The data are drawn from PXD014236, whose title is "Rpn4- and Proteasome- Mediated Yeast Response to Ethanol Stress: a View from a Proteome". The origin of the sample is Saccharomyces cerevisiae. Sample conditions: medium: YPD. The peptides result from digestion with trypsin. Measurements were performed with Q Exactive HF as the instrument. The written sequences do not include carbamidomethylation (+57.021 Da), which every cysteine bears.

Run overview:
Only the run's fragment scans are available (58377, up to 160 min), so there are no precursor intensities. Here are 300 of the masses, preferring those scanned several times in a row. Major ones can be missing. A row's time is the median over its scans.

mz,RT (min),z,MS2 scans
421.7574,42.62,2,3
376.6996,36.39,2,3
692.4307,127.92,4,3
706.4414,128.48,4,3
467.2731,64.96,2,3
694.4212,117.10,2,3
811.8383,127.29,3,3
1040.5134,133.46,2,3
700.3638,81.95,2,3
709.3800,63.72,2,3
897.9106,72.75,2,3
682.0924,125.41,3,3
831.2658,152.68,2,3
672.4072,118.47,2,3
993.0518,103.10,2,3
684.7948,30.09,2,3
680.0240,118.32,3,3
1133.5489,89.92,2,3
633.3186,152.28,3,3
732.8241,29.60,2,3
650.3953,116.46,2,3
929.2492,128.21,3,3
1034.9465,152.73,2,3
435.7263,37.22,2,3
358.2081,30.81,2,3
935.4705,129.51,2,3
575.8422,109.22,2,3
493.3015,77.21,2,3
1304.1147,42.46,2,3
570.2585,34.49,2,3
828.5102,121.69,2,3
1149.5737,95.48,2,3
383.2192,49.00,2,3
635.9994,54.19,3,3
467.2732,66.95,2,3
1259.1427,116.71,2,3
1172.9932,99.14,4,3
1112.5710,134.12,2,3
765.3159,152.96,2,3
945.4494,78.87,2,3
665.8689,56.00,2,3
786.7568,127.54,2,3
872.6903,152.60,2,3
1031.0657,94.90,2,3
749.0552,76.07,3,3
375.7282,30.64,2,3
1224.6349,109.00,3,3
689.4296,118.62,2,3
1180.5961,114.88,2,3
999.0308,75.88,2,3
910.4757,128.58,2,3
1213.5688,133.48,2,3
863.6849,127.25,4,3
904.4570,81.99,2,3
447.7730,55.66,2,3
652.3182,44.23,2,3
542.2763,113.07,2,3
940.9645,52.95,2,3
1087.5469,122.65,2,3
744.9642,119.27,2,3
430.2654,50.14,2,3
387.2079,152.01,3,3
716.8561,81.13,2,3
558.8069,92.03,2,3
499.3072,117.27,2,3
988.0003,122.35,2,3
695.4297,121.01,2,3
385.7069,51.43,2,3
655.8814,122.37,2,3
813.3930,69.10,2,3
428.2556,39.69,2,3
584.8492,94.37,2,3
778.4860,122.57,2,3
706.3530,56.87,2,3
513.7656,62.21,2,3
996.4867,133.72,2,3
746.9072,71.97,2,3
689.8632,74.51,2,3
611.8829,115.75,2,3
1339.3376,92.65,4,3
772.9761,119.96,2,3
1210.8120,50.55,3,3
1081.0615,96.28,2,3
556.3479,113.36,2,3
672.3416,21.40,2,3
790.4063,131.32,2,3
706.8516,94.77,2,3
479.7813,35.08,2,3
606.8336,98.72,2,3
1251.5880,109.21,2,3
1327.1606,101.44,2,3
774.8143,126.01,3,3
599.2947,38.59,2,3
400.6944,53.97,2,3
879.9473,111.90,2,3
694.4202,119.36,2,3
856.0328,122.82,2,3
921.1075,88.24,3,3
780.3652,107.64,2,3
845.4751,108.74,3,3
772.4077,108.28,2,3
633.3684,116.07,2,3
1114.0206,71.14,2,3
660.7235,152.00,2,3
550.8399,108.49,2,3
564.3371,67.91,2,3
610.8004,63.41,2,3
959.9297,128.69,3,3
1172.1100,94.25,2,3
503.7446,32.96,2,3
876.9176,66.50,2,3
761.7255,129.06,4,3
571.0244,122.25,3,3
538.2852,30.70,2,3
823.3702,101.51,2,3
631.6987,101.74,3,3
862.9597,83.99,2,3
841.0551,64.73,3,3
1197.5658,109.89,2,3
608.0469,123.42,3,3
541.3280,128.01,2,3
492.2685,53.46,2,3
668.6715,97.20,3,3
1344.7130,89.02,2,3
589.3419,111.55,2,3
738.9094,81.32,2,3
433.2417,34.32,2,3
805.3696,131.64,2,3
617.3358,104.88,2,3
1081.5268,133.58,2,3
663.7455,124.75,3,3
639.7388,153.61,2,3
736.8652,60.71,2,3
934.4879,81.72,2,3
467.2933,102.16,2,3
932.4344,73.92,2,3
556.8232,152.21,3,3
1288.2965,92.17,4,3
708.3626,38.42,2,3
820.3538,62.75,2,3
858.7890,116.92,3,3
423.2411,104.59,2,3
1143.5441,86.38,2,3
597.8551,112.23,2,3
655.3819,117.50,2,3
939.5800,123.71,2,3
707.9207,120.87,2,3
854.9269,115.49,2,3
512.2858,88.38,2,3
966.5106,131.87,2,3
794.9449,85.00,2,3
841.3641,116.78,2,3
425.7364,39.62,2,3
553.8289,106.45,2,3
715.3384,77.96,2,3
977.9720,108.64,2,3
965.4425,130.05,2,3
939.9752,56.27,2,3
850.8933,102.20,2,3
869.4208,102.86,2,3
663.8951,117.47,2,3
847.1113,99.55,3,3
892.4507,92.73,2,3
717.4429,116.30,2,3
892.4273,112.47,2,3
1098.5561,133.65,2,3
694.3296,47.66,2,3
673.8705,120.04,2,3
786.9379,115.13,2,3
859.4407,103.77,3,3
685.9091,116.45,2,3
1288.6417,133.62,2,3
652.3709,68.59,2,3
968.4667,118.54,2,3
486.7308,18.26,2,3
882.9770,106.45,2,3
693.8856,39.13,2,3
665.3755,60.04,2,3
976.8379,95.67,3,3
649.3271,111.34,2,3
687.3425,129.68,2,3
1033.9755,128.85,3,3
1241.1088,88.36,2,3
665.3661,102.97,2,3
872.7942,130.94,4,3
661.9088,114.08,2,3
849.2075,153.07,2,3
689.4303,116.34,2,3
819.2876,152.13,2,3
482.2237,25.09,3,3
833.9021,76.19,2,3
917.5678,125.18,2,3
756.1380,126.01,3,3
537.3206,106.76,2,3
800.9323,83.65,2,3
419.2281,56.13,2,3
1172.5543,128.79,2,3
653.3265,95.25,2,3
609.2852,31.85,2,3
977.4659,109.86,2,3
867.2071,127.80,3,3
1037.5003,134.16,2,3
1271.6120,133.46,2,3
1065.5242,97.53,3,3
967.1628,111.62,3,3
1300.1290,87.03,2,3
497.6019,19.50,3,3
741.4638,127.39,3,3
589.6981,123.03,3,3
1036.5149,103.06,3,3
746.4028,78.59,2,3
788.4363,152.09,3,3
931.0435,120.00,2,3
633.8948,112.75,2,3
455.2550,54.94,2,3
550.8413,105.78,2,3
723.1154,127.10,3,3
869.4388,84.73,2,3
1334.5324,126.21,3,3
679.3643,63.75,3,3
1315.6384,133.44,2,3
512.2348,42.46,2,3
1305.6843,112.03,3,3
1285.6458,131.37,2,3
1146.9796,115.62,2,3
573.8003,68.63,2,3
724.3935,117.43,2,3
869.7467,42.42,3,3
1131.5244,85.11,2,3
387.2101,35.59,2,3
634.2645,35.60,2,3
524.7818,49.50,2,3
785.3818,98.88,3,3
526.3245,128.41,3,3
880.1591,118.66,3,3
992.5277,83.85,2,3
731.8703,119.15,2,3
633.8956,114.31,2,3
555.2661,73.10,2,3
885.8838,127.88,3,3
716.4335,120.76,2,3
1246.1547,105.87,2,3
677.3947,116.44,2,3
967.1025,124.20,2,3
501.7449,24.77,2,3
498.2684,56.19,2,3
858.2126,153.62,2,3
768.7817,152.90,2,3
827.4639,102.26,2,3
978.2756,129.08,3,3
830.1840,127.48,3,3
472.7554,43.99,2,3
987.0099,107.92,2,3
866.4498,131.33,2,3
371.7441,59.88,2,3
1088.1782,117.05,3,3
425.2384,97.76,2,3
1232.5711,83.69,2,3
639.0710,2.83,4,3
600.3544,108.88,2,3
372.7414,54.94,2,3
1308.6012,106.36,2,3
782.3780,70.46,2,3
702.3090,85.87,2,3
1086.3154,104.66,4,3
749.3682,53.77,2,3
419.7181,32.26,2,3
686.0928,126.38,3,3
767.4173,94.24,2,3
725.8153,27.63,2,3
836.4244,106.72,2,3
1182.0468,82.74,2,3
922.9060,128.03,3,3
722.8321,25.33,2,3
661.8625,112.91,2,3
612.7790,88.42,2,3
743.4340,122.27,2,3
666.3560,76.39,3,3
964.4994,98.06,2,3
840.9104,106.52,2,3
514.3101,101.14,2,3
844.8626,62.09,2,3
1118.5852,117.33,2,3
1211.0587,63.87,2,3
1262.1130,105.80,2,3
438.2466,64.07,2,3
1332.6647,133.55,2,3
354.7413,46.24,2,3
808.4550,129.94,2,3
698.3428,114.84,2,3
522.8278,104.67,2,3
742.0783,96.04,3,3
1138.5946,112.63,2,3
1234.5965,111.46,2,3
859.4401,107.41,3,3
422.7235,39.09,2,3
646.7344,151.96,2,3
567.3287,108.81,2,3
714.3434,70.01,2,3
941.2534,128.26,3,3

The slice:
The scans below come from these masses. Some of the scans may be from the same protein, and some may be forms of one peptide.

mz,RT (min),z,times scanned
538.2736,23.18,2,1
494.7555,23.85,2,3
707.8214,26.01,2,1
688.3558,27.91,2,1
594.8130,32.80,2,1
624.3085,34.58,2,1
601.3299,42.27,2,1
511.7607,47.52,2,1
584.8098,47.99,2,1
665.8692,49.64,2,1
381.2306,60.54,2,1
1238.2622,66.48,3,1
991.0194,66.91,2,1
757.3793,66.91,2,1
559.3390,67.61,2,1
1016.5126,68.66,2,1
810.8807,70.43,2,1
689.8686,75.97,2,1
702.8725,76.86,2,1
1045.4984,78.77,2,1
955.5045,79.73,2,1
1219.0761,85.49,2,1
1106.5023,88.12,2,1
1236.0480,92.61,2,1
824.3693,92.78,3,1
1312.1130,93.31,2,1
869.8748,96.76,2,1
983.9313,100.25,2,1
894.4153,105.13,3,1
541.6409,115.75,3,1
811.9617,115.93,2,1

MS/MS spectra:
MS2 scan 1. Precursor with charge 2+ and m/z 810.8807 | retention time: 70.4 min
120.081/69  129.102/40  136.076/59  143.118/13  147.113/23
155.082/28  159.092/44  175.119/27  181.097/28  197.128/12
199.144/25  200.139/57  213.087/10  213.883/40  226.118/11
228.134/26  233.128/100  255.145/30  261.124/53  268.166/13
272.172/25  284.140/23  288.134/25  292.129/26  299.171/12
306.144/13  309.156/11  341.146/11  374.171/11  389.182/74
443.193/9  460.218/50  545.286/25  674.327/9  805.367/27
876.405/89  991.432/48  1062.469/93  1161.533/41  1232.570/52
Peak annotations:
* 136.076 = immonium Y
* 175.119 = y1
* 233.128 = a2
* 255.145 = y2-NH3
* 261.124 = b2
* 272.172 = y2
* 292.129 = int(YQ)
* 299.171 = int(QAV)
* 389.182 = b3
* 443.193 = b4-NH3
* 460.218 = b4
* 545.286 = y4
* 674.327 = y5
* 805.367 = y6
* 876.405 = y7
* 991.432 = y8
* 1062.469 = y9
* 1161.533 = y10
* 1232.570 = y11
Assignment: PYQAVADAMECIPR, 0.99

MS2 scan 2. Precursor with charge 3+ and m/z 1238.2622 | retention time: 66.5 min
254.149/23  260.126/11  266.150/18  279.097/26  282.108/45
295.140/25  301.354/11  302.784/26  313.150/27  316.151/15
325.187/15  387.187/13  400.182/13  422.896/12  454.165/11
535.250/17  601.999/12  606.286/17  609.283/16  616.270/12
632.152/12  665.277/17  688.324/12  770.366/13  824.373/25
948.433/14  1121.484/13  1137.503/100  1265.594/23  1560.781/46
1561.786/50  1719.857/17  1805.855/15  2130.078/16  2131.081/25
Peak annotations:
* 254.149 = b3-H2O
* 279.097 = int(DY)
* 295.140 = int(PNT-H2O)
* 313.150 = int(PNT)
* 316.151 = int(SLD)
* 325.187 = int(PVQ)
* 387.187 = b4
* 400.182 = int(PNTS)
* 609.283 = y6
* 665.277 = b6
* 824.373 = y8
* 948.433 = b9
* 1137.503 = y11
* 1265.594 = y12
* 1560.781 = y15
* 1561.786 = y15 isotope
* 2130.078 = y21
* 2131.081 = y21 isotope
Assignment: ASLDYDPSVPNTSYAPVQSASPVVKPTDNTSSSSNK picked at isotope +2, 0.90

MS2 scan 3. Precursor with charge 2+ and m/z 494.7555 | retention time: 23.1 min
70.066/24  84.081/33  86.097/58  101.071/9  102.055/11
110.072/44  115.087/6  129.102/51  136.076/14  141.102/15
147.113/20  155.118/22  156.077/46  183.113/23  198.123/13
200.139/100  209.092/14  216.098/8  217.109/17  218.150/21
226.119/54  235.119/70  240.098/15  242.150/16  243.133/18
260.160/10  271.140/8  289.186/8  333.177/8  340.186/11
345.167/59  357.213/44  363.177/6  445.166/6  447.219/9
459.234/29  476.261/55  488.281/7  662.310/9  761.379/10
Peak annotations:
* 84.081 = immonium K-NH3
* 86.097 = immonium L/I
* 101.071 = immonium Q
* 129.102 = y1-H2O
* 147.113 = y1
* 200.139 = a2
* 218.150 = y2
* 333.177 = y3
* 445.166 = int(SQND)
* 447.219 = y4
* 662.310 = y6
* 761.379 = y7
Assignment: NIVSQNDAK, 0.95

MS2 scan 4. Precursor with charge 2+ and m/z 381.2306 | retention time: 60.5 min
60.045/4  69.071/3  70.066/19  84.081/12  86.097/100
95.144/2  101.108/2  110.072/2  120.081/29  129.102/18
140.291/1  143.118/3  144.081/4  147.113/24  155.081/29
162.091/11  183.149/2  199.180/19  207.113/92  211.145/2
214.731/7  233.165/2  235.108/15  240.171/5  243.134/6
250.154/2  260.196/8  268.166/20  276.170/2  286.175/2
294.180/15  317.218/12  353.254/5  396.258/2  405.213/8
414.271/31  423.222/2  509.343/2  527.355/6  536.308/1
Peak annotations:
* 60.045 = a1
* 70.066 = immonium P
* 84.081 = immonium K-NH3
* 86.097 = immonium L/I
* 101.108 = immonium K
* 120.081 = immonium F
* 129.102 = y1-H2O
* 147.113 = y1
* 155.081 = int(PG)
* 183.149 = int(LP-CO)
* 207.113 = a2
* 211.145 = int(LP)
* 235.108 = b2
* 260.196 = y2
* 268.166 = int(LPG)
* 317.218 = y3
* 396.258 = y4-H2O
* 414.271 = y4
* 527.355 = y5
Assignment: SFLPGLK, 0.99

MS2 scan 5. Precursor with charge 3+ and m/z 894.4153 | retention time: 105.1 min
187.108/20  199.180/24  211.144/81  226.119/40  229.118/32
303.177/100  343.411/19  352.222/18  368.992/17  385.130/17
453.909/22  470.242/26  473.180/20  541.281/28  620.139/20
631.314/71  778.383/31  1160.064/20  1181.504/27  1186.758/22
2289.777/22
Peak annotations:
* 211.144 = b2
* 229.118 = int(LD)
* 303.177 = y2
* 470.242 = b4
* 541.281 = b5
* 631.314 = y6
* 778.383 = y7
* 1181.504 = y10
Assignment: PLMQALDEQFLDVDCQFGGVDQR, 0.90

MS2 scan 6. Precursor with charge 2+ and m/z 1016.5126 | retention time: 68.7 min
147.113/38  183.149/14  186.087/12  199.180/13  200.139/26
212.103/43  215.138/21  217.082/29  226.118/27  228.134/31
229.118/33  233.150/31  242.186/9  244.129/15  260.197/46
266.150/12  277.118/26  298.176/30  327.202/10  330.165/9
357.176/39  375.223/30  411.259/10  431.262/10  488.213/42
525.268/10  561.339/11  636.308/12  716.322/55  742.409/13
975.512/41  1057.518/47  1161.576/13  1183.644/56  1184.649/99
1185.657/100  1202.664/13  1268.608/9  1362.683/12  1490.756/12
Peak annotations:
* 147.113 = y1
* 226.118 = b2-H2O
* 242.186 = y2-H2O
* 244.129 = b2
* 260.197 = y2
* 330.165 = int(TVE)
* 375.223 = y3
* 488.213 = int(EPNF)
* 525.268 = b5-NH3
* 716.322 = int(PNFEID)
* 742.409 = b7
* 975.512 = y8
* 1057.518 = b10
* 1161.576 = y10
* 1268.608 = b12
Assignment: KDLGQTVEGEPNFEIDIK, 0.99

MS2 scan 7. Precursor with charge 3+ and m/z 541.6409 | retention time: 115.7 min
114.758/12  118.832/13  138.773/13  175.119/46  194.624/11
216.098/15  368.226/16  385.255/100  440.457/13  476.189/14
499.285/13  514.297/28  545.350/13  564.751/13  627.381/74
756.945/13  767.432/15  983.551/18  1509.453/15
Peak annotations:
* 175.119 = y1
* 368.226 = y3-NH3
* 385.255 = y3
* 514.297 = y4
* 627.381 = y5
* 983.551 = y8
Assignment: IGVADAINELLEPIR, 0.90

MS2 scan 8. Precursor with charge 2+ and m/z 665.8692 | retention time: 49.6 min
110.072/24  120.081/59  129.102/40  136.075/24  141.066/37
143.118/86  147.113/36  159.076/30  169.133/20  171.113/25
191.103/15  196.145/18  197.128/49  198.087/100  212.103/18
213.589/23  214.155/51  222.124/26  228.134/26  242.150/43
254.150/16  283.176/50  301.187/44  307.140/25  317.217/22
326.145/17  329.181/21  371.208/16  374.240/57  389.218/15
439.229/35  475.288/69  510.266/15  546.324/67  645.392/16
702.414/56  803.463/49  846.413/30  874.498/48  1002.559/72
Peak annotations:
* 129.102 = y1-H2O
* 141.066 = b2-H2O
* 143.118 = int(GI-CO)
* 147.113 = y1
* 159.076 = b2
* 171.113 = int(GI)
* 198.087 = b3-H2O
* 228.134 = int(GIG)
* 242.150 = int(IGA)
* 301.187 = a4
* 317.217 = y3
* 329.181 = b4
* 374.240 = y4
* 439.229 = b6-H2O
* 475.288 = y5
* 510.266 = b7-H2O
* 546.324 = y6
* 645.392 = y7
* 702.414 = y8
* 803.463 = y9
* 874.498 = y10
* 1002.559 = y12
Assignment: GTGIGAATGVATGGLK, 0.99

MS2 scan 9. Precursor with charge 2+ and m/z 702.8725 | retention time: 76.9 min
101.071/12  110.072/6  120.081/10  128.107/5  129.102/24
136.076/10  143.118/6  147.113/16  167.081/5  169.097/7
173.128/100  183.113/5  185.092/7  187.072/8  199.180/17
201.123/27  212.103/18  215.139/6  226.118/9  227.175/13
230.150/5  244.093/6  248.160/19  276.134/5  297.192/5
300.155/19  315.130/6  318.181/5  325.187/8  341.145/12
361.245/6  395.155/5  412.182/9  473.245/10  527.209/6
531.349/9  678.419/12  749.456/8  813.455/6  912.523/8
Peak annotations:
* 120.081 = immonium F
* 129.102 = y1-H2O
* 147.113 = y1
* 173.128 = a2
* 183.113 = b2-H2O
* 199.180 = int(LI-CO)
* 201.123 = b2
* 212.103 = int(PN)
* 215.139 = int(IT)
* 227.175 = int(LI)
* 230.150 = y2-H2O
* 244.093 = int(NE)
* 248.160 = y2
* 276.134 = int(AFG)
* 315.130 = int(NEA)
* 318.181 = int(FGL)
* 341.145 = int(PNE)
* 361.245 = y3
* 412.182 = int(PNEA)
* 531.349 = y5
* 678.419 = y6
* 749.456 = y7
Assignment: TVDPNEAFGLITK, 0.99

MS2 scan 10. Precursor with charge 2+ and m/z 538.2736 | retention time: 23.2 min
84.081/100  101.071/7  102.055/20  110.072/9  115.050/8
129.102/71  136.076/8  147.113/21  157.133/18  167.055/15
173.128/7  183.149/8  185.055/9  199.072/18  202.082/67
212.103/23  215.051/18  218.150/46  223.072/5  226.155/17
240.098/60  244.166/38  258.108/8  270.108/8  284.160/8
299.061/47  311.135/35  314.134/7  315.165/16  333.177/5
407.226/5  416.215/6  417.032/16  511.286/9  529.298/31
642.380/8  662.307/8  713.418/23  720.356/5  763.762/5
Compared with scan 3, the neutral mass is about 87.04 Da heavier. Recurring here: that scan's y1, y2, y3 and y6.
Peak annotations:
* 84.081 = immonium K-NH3
* 101.071 = immonium Q
* 129.102 = y1-H2O
* 147.113 = y1
* 185.055 = b2-NH3
* 202.082 = b2
* 218.150 = y2
* 315.165 = b3
* 333.177 = y3
* 662.307 = y6
Assignment: SNIVSQNDAK, 0.99

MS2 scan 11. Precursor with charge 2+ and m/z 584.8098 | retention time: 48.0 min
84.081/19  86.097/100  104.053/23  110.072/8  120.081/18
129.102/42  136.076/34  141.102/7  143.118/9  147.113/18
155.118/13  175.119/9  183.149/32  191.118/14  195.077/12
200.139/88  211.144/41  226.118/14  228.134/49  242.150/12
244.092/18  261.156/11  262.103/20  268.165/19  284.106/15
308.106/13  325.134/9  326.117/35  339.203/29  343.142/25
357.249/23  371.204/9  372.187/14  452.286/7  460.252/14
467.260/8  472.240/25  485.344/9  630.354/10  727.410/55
Peak annotations:
* 84.081 = immonium K-NH3
* 86.097 = immonium L/I
* 104.053 = immonium M
* 129.102 = y1-H2O
* 147.113 = y1
* 195.077 = b2-NH3
* 242.150 = int(GLA)
* 261.156 = y3
* 268.165 = int(PGL)
* 325.134 = b3-H2O
* 326.117 = b3-NH3
* 339.203 = int(PGLA)
* 343.142 = b3
* 371.204 = y4-H2O
* 372.187 = y4-NH3
* 460.252 = y5
* 467.260 = int(PGLAQ)
* 630.354 = y7
* 727.410 = y8
Assignment: NPMVPGLAQGGK, 0.99

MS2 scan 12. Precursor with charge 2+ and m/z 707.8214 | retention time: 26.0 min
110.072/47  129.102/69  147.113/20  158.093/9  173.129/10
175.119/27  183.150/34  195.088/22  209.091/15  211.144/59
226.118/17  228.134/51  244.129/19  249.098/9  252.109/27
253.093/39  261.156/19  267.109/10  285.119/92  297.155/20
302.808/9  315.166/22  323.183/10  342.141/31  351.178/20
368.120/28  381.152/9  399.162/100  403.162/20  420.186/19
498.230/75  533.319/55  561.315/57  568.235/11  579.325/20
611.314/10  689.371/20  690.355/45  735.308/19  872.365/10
Peak annotations:
* 110.072 = immonium H
* 129.102 = y1-H2O
* 147.113 = y1
* 228.134 = b2
* 244.129 = y2-NH3
* 261.156 = y2
* 297.155 = b3-H2O
* 315.166 = b3
* 735.308 = y6
* 872.365 = y7
Assignment: LNSIDHDMNNNK, 0.99

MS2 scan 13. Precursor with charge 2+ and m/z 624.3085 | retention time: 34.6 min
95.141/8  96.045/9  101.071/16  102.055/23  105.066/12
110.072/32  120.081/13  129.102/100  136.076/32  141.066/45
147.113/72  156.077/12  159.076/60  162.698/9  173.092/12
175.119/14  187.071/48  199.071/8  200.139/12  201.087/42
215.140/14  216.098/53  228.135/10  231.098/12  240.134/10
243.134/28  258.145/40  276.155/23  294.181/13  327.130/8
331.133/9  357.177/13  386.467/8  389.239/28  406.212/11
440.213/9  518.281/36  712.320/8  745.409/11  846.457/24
Peak annotations:
* 101.071 = immonium Q
* 102.055 = immonium E
* 129.102 = y1-H2O
* 147.113 = y1
* 159.076 = a2
* 187.071 = b2
* 258.145 = y2-H2O
* 276.155 = y2
* 357.177 = int(NIE)
* 389.239 = y3
* 518.281 = y4
* 712.320 = b7-H2O
* 745.409 = y6
* 846.457 = y7
Assignment: GESQTNIEIEK, 0.99

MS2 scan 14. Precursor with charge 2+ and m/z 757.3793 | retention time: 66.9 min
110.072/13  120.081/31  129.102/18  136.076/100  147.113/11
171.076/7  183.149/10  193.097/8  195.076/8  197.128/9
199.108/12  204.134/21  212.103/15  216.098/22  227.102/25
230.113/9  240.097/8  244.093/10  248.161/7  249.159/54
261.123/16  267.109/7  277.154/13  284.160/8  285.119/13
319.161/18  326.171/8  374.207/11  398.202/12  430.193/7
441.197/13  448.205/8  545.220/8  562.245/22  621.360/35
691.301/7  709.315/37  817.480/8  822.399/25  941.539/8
Peak annotations:
* 120.081 = immonium F
* 129.102 = y1-H2O
* 136.076 = immonium Y
* 147.113 = y1
* 204.134 = y2
* 216.098 = int(NT)
* 244.093 = int(NE)
* 249.159 = a2
* 277.154 = b2
* 319.161 = y3
* 430.193 = y4-H2O
* 448.205 = y4
* 545.220 = y5-NH3
* 562.245 = y5
* 691.301 = y6-H2O
* 709.315 = y6
* 822.399 = y7
Assignment: IYNTSIIFNEDGK, 0.99

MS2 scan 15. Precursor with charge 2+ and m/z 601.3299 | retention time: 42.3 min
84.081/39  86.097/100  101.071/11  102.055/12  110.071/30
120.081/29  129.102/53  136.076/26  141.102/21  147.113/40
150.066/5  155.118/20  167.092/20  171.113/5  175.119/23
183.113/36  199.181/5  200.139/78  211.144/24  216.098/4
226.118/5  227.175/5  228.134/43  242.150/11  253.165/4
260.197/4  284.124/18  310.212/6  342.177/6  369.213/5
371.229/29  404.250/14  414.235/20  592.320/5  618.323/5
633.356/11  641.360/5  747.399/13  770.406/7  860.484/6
Peak annotations:
* 84.081 = immonium K-NH3
* 86.097 = immonium L/I
* 101.071 = immonium Q
* 129.102 = y1-H2O
* 147.113 = y1
* 200.139 = a2
* 228.134 = b2
* 260.197 = y2
* 342.177 = b3
* 404.250 = y4
* 592.320 = p-H2O++
* 633.356 = y6
* 747.399 = y7
* 860.484 = y8
Assignment: NLNLNTQGSIK, 0.99

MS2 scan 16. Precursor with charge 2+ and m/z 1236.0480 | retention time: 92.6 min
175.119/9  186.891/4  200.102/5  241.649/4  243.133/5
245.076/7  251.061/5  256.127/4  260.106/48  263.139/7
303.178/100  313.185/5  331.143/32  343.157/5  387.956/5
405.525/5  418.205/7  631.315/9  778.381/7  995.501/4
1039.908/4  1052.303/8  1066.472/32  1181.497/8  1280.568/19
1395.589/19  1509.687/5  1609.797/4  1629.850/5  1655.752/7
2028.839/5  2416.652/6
Against scan 5, this peptide measures about 210.14 Da lighter. The peaks in common include that scan's y2, y6, y7 and y10. Moved by the same mass: that scan's b4 to 260.106 (b2 here), b5 to 331.143 (b3 here).
Peak annotations:
* 175.119 = y1
* 200.102 = int(QA)
* 245.076 = int(DE)
* 260.106 = b2
* 303.178 = y2
* 313.185 = int(QAL)
* 331.143 = b3
* 418.205 = y3
* 631.315 = y6
* 778.381 = y7
* 1066.472 = y9
* 1181.497 = y10
* 1280.568 = y11
* 1395.589 = y12
* 1655.752 = y14
Assignment: MQALDEQFLDVDCQFGGVDQR, 0.99

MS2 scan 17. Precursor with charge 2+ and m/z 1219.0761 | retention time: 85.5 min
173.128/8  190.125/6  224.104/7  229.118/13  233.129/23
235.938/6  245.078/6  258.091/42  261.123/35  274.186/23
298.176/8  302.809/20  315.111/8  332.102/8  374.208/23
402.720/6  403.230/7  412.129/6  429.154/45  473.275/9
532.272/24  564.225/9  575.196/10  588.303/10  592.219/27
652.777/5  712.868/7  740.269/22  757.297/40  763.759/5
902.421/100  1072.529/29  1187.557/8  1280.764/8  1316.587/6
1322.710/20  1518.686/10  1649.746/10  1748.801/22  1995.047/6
Peak annotations:
* 173.128 = a2
* 274.186 = y2
* 374.208 = int(PYI)
* 403.230 = y3
* 473.275 = int(PYIV)
* 532.272 = y4
* 902.421 = y8
* 1072.529 = y10
* 1187.557 = y11
* 1316.587 = y12
* 1518.686 = y14
* 1649.746 = y15
* 1748.801 = y16
Assignment: TVDPYIVMTTEDAVPGTDEEVR, 0.90

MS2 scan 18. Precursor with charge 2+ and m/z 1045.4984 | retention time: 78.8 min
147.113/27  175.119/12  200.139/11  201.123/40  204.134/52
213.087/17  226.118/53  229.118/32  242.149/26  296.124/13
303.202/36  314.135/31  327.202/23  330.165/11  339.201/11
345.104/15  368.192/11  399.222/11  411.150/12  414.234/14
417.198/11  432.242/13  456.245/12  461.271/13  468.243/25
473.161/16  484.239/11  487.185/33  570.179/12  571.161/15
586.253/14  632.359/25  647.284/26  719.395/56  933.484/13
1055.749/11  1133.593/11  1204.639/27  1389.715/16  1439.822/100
Peak annotations:
* 147.113 = y1
* 204.134 = y2
* 303.202 = y3
* 330.165 = int(SLE)
* 345.104 = int(DND)
* 399.222 = int(LEVG)
* 414.234 = y4-H2O
* 417.198 = int(SSLE)
* 432.242 = y4
* 473.161 = b5
* 570.179 = b6-H2O
* 571.161 = b6-NH3
* 632.359 = y6
* 719.395 = y7
* 933.484 = y9
* 1133.593 = y11
* 1204.639 = y12
* 1389.715 = y14
Assignment: AGDNDDLGQASLDVSSLEVGK, 0.99

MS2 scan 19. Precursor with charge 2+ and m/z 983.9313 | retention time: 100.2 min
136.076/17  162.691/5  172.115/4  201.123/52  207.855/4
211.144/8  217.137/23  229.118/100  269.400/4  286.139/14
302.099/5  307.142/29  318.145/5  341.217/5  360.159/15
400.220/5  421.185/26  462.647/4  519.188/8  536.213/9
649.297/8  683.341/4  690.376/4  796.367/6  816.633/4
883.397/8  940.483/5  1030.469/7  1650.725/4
Peak annotations:
* 136.076 = immonium Y
* 201.123 = a2
* 229.118 = b2
* 286.139 = int(IGD)
* 302.099 = int(GDE)
* 307.142 = y2
* 360.159 = b3
* 421.185 = y3
* 519.188 = y4-NH3
* 536.213 = y4
* 649.297 = y5
* 796.367 = y6
* 883.397 = y7
* 1030.469 = y8
Assignment: VEMIGDEYFSFLDNCK, 0.99

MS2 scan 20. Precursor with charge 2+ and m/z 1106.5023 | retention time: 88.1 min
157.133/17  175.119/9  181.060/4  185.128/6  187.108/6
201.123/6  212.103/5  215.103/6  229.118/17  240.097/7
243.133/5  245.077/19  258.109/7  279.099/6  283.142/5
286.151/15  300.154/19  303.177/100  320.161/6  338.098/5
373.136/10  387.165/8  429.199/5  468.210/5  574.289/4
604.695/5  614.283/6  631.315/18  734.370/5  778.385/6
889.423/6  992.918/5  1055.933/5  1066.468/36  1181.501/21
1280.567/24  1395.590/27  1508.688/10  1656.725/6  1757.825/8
Against scan 16, this peptide measures about 259.09 Da lighter. The peaks in common include scan 16's y1, y2, y6, y7, y9, y10, y11 and y12.
Peak annotations:
* 157.133 = a2
* 175.119 = y1
* 185.128 = b2
* 187.108 = int(DV-CO)
* 201.123 = int(LD-CO)
* 215.103 = int(DV)
* 229.118 = int(LD)
* 240.097 = int(EQ-H2O)
* 245.077 = int(DE)
* 258.109 = int(EQ)
* 286.151 = y2-NH3
* 300.154 = b3
* 303.177 = y2
* 373.136 = int(DEQ)
* 429.199 = b4
* 574.289 = y5
* 614.283 = y6-NH3
* 631.315 = y6
* 778.385 = y7
* 889.423 = y8-NH3
* 1066.468 = y9
* 1181.501 = y10
* 1280.567 = y11
* 1395.590 = y12
* 1508.688 = y13
Assignment: ALDEQFLDVDCQFGGVDQR, 0.99

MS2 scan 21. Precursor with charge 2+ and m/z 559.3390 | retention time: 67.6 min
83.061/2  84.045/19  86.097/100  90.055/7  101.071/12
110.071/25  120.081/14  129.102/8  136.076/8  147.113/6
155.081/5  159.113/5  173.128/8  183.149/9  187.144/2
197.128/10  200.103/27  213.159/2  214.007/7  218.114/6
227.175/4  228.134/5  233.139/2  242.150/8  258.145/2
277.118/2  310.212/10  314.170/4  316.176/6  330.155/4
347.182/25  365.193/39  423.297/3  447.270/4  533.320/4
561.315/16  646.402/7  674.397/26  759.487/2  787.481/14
Peak annotations:
* 84.045 = immonium Q-NH3
* 86.097 = immonium L/I
* 90.055 = y1
* 101.071 = immonium Q
* 110.071 = immonium H
* 197.128 = int(PV)
* 200.103 = y2-H2O
* 213.159 = int(VI)
* 218.114 = y2
* 227.175 = int(II)
* 228.134 = b2
* 242.150 = int(IQ)
* 310.212 = int(PVI)
* 314.170 = y3-NH3
* 347.182 = b3-H2O
* 365.193 = b3
* 423.297 = int(PVII)
* 447.270 = int(IHPV)
* 533.320 = a5
* 561.315 = b5
* 646.402 = a6
* 674.397 = b6
* 759.487 = a7
* 787.481 = b7
Assignment: NIHPVIIIQA, 0.99

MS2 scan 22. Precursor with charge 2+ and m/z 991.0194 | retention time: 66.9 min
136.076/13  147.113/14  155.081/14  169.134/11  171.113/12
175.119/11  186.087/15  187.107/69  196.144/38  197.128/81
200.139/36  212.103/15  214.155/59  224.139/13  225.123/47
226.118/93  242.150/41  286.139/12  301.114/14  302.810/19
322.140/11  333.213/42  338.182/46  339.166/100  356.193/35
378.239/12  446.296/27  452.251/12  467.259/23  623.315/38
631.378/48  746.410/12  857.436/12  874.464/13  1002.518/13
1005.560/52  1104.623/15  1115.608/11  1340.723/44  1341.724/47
Peak annotations:
* 147.113 = y1
* 171.113 = int(LG)
* 186.087 = int(GQ)
* 187.107 = int(SV)
* 214.155 = a2
* 224.139 = b2-H2O
* 225.123 = b2-NH3
* 226.118 = int(PQ)
* 242.150 = b2
* 286.139 = int(LGD)
* 301.114 = int(QDG)
* 333.213 = y3
* 338.182 = b3-H2O
* 339.166 = b3-NH3
* 356.193 = b3
* 446.296 = y4
* 452.251 = b4-NH3
* 467.259 = int(PQIQ)
* 623.315 = b6-H2O
* 631.378 = y6
* 746.410 = y7
* 857.436 = y8-NH3
* 874.464 = y8
* 1002.518 = y9
* 1115.608 = y10
* 1340.723 = y12
* 1341.724 = y12 isotope
Assignment: QINLGDPQIQQDGQISVK, 0.99

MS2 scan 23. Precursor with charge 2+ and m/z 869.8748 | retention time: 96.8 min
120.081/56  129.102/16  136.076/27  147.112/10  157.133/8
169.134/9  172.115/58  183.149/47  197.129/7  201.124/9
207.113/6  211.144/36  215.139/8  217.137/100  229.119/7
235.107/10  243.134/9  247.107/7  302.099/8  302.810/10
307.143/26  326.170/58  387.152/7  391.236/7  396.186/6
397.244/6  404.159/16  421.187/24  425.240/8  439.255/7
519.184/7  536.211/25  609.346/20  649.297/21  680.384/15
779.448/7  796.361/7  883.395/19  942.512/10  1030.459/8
Against scan 19, this peptide measures about 228.11 Da lighter. Recurring here: that scan's y2, y3, y4, y5, y6, y7 and y8.
Peak annotations:
* 120.081 = immonium F
* 129.102 = y1-H2O
* 136.076 = immonium Y
* 147.112 = y1
* 201.124 = int(LD-CO)
* 207.113 = int(FS-CO)
* 217.137 = a2
* 229.119 = int(LD)
* 235.107 = int(FS)
* 302.099 = int(GDE)
* 307.143 = y2
* 404.159 = y3-NH3
* 421.187 = y3
* 519.184 = y4-NH3
* 536.211 = y4
* 649.297 = y5
* 796.361 = y6
* 883.395 = y7
* 1030.459 = y8
Assignment: MIGDEYFSFLDNCK, 0.99

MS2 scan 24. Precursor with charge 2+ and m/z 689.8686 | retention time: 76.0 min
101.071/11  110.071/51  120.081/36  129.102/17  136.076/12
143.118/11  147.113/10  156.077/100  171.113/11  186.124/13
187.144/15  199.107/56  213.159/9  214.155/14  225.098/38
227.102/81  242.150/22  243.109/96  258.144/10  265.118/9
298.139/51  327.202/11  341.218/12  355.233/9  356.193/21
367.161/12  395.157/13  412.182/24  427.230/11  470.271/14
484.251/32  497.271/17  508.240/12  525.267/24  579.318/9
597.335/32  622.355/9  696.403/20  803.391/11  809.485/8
Peak annotations:
* 110.071 = immonium H
* 143.118 = int(LG-CO)
* 156.077 = y1
* 171.113 = int(LG)
* 199.107 = int(PE-CO)
* 213.159 = int(LV)
* 225.098 = y2-H2O
* 227.102 = int(PE)
* 242.150 = int(LGA)
* 243.109 = y2
* 298.139 = int(PEA)
* 327.202 = int(NLV)
* 341.218 = int(VLGA)
* 355.233 = int(LGAI)
* 356.193 = y3
* 367.161 = b4-H2O
* 412.182 = int(PEAN)
* 427.230 = y4
* 484.251 = y5
* 525.267 = int(PEANL)
* 597.335 = y6
* 696.403 = y7
* 809.485 = y8
Assignment: ASPEANLVLGAISH, 0.99

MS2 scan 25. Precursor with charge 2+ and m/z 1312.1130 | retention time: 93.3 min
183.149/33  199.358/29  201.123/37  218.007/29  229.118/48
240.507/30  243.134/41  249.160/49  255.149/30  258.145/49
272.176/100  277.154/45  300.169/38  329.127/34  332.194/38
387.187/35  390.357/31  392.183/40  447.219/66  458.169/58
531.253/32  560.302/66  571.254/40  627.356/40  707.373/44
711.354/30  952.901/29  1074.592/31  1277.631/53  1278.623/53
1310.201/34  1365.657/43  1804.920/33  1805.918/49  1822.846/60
Peak annotations:
* 249.160 = a2
* 258.145 = y2-NH3
* 277.154 = b2
* 329.127 = int(PCA)
* 332.194 = y3
* 392.183 = b3
* 447.219 = y4
* 458.169 = int(PCAE)
* 560.302 = y5
* 571.254 = int(PCAEL)
* 707.373 = y6
* 1277.631 = y11
* 1278.623 = y11 isotope
Assignment: YLDTTSSMTGSLSPCAELFIDGQK picked at isotope +2, 0.90

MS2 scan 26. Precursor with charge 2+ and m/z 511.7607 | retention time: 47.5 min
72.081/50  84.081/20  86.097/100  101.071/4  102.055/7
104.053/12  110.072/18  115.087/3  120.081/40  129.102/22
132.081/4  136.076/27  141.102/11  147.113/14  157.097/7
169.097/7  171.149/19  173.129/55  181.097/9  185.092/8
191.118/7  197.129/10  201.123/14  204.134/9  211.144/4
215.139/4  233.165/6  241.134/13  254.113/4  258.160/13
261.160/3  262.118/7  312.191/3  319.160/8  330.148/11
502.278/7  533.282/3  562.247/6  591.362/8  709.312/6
Relative to scan 14, this peptide measures about 491.24 Da lighter. The peaks in common include scan 14's y1, y2, y3, y5 and y6.
Peak annotations:
* 84.081 = immonium K-NH3
* 86.097 = immonium L/I
* 102.055 = immonium E
* 120.081 = immonium F
* 129.102 = y1-H2O
* 147.113 = y1
* 173.129 = a2
* 201.123 = b2
* 204.134 = y2
* 233.165 = int(IF-CO)
* 261.160 = int(IF)
* 262.118 = int(FN)
* 319.160 = y3
* 562.247 = y5
* 709.312 = y6
Assignment: SIIFNEDGK, 0.85

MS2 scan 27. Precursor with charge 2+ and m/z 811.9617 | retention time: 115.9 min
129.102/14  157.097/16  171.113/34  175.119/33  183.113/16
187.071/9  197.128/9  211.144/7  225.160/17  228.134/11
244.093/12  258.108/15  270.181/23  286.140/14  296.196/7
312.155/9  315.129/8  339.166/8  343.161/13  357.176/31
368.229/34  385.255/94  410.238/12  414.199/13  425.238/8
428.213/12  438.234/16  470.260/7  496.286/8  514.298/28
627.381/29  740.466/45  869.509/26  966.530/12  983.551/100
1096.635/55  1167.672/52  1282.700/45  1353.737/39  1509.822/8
Same neutral mass as scan 7, in a different charge state and at about the same time. The peaks in common include that scan's y1, y3, y4, y5 and y8.
Peak annotations:
* 129.102 = int(GV-CO)
* 157.097 = int(GV)
* 171.113 = b2
* 175.119 = y1
* 187.071 = int(AD)
* 211.144 = int(PI)
* 228.134 = int(IN)
* 244.093 = int(NE)
* 258.108 = int(ADA)
* 270.181 = b3
* 286.140 = int(VAD)
* 339.166 = int(INE-H2O)
* 343.161 = int(GVAD)
* 357.176 = int(INE)
* 368.229 = y3-NH3
* 385.255 = y3
* 414.199 = int(DAIN)
* 428.213 = int(AINE)
* 438.234 = b5-H2O
* 470.260 = int(INEL)
* 496.286 = y4-H2O
* 514.298 = y4
* 627.381 = y5
* 740.466 = y6
* 869.509 = y7
* 966.530 = y8-NH3
* 983.551 = y8
* 1096.635 = y9
* 1167.672 = y10
* 1282.700 = y11
* 1353.737 = y12
* 1509.822 = y14
Assignment: IGVADAINELLEPIR, 0.99

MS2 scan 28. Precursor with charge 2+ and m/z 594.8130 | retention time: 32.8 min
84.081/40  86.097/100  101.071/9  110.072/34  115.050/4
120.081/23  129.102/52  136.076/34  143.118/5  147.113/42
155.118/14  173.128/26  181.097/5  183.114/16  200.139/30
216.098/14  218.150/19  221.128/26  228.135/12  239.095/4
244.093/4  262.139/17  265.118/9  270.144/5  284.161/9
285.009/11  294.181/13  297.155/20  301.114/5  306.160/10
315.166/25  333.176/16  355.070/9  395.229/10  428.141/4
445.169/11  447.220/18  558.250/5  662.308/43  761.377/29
Relative to scan 10, this peptide measures about 113.08 Da heavier. The peaks in common include scan 10's y1, y2, y3 and y6. Moved by the same mass: that scan's b2 to 315.166 (b3 here).
Peak annotations:
* 84.081 = immonium K-NH3
* 86.097 = immonium L/I
* 101.071 = immonium Q
* 129.102 = y1-H2O
* 147.113 = y1
* 173.128 = a2
* 183.114 = b2-H2O
* 200.139 = y2-H2O
* 216.098 = int(SQ)
* 218.150 = y2
* 228.135 = int(NI)
* 297.155 = b3-H2O
* 301.114 = int(NDA)
* 315.166 = b3
* 333.176 = y3
* 445.169 = int(SQND)
* 447.220 = y4
* 558.250 = y5-NH3
* 662.308 = y6
* 761.377 = y7
Assignment: LSNIVSQNDAK, 0.99

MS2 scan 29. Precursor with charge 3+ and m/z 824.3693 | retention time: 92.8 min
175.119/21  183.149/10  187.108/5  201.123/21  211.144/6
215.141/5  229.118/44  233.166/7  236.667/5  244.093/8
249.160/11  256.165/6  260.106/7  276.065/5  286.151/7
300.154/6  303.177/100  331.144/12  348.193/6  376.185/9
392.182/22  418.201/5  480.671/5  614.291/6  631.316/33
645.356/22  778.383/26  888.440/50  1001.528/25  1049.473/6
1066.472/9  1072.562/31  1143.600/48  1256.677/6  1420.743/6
Same neutral mass as scan 16, in a different charge state and at about the same time. Shared peaks include that scan's b2, b3, y1, y2, y3, y6, y7 and y9.
Peak annotations:
* 175.119 = y1
* 201.123 = int(LD-CO)
* 229.118 = int(LD)
* 244.093 = int(DQ)
* 260.106 = b2
* 276.065 = int(DC)
* 286.151 = y2-NH3
* 300.154 = int(ALD)
* 303.177 = y2
* 331.144 = b3
* 376.185 = int(FLD)
* 418.201 = y3
* 614.291 = y6-NH3
* 631.316 = y6
* 778.383 = y7
* 1066.472 = y9
Assignment: MQALDEQFLDVDCQFGGVDQR, 0.90

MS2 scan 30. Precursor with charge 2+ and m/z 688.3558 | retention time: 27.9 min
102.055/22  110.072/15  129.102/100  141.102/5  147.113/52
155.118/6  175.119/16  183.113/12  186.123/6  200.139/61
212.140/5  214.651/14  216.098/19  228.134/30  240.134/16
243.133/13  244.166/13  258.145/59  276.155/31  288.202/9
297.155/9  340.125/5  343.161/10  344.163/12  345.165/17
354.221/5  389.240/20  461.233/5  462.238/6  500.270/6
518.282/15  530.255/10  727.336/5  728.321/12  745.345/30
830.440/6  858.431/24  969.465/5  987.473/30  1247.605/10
Against scan 13, the neutral mass is about 128.09 Da heavier. Recurring here: that scan's y1, y2, y3 and y4.
Peak annotations:
* 102.055 = immonium E
* 129.102 = y1-H2O
* 147.113 = y1
* 186.123 = b2
* 200.139 = int(NI-CO)
* 216.098 = int(SQ)
* 228.134 = int(NI)
* 243.133 = int(IE)
* 258.145 = y2-H2O
* 276.155 = y2
* 297.155 = b3-H2O
* 389.240 = y3
* 500.270 = y4-H2O
* 518.282 = y4
* 530.255 = b5
* 727.336 = b7-H2O
* 728.321 = b7-NH3
* 745.345 = b7
* 830.440 = a8
* 858.431 = b8
* 969.465 = b9-H2O
* 987.473 = b9
* 1247.605 = y11
Assignment: KGESQTNIEIEK, 0.99

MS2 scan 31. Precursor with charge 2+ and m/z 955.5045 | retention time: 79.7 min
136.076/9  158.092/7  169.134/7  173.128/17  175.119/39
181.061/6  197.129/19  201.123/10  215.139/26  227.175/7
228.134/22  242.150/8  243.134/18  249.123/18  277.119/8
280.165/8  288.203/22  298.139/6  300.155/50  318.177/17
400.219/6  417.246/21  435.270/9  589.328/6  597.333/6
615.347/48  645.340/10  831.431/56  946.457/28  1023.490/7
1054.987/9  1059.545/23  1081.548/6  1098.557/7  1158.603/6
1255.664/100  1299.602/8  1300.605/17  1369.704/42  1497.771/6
Peak annotations:
* 158.092 = y1-NH3
* 169.134 = int(PV-CO)
* 175.119 = y1
* 197.129 = int(PV)
* 215.139 = int(EL-CO)
* 227.175 = int(LL)
* 242.150 = int(LQ)
* 243.134 = int(EL)
* 288.203 = y2
* 300.155 = b3
* 400.219 = y3-NH3
* 417.246 = y3
* 589.328 = y5
* 831.431 = y7
* 946.457 = y8
* 1059.545 = y9
* 1158.603 = y10
* 1255.664 = y11
* 1369.704 = y12
* 1497.771 = y13
Assignment: ADLLQNPVLDNQTAELR, 0.99

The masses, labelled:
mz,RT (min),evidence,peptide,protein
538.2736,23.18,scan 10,SNIVSQNDAK,TYS1
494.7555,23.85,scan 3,NIVSQNDAK,TYS1
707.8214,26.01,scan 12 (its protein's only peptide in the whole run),LNSIDHDMNNNK,SML1 (rests on one peptide)
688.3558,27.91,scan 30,KGESQTNIEIEK,CCT3
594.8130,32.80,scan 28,LSNIVSQNDAK,TYS1
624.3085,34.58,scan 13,GESQTNIEIEK,CCT3
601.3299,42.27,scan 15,NLNLNTQGSIK,TCB3
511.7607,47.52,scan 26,SIIFNEDGK,NIT3
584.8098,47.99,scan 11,NPMVPGLAQGGK,TYS1
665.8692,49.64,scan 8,GTGIGAATGVATGGLK,TCB3
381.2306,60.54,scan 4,SFLPGLK,TCB3
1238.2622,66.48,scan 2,ASLDYDPSVPNTSYAPVQSASPVVKPTDNTSSSSNK picked at isotope +2,TCB3
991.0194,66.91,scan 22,QINLGDPQIQQDGQISVK,TCB3
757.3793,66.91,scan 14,IYNTSIIFNEDGK,NIT3
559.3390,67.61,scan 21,NIHPVIIIQA,CCT3
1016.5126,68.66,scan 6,KDLGQTVEGEPNFEIDIK,CCT3
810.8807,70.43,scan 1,PYQAVADAMECIPR,CCT3
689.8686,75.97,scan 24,ASPEANLVLGAISH,TCB3
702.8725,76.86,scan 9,TVDPNEAFGLITK,TYS1
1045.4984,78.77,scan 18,AGDNDDLGQASLDVSSLEVGK,TCB3
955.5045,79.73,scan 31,ADLLQNPVLDNQTAELR,TCB3
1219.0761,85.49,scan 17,TVDPYIVMTTEDAVPGTDEEVR,TCB3
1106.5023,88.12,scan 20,ALDEQFLDVDCQFGGVDQR,TYS1
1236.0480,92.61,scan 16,MQALDEQFLDVDCQFGGVDQR,TYS1
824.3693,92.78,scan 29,MQALDEQFLDVDCQFGGVDQR,TYS1
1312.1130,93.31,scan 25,YLDTTSSMTGSLSPCAELFIDGQK picked at isotope +2,TCB3
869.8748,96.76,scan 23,MIGDEYFSFLDNCK,CCT3
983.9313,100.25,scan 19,VEMIGDEYFSFLDNCK,CCT3
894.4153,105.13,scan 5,PLMQALDEQFLDVDCQFGGVDQR,TYS1
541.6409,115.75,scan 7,IGVADAINELLEPIR,TYS1
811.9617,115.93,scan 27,IGVADAINELLEPIR,TYS1

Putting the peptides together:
- Scans 1, 6, 13, 19, 21, 23 and 30: 7 peptides of T-complex protein 1 subunit gamma (CCT3, P39077). These scans cover residues 115-124, 184-201, 254-265, 357-372 and 441-454 of its 534 residues.
- Scans 2, 4, 8, 15, 17, 18, 22, 24, 25 and 31: 10 peptides of Tricalbin-3 (TCB3, Q03640). These scans cover residues 447-453, 512-533, 584-600, 674-697, 1208-1228, 1233-1243, 1284-1299, 1353-1388, 1470-1483 and 1496-1513 of its 1545 residues.
- Scans 3, 5, 7, 9, 10, 11, 16, 20, 27, 28 and 29: 9 peptides of Tyrosine--tRNA ligase, cytoplasmic (TYS1, P36421). These scans cover residues 6-18, 140-150, 171-193, 216-227 and 324-338 of its 394 residues.
- Scans 14 and 26: 2 peptides of Omega-amidase NIT3 (NIT3, P49954). These scans cover residues 109-121 of its 291 residues.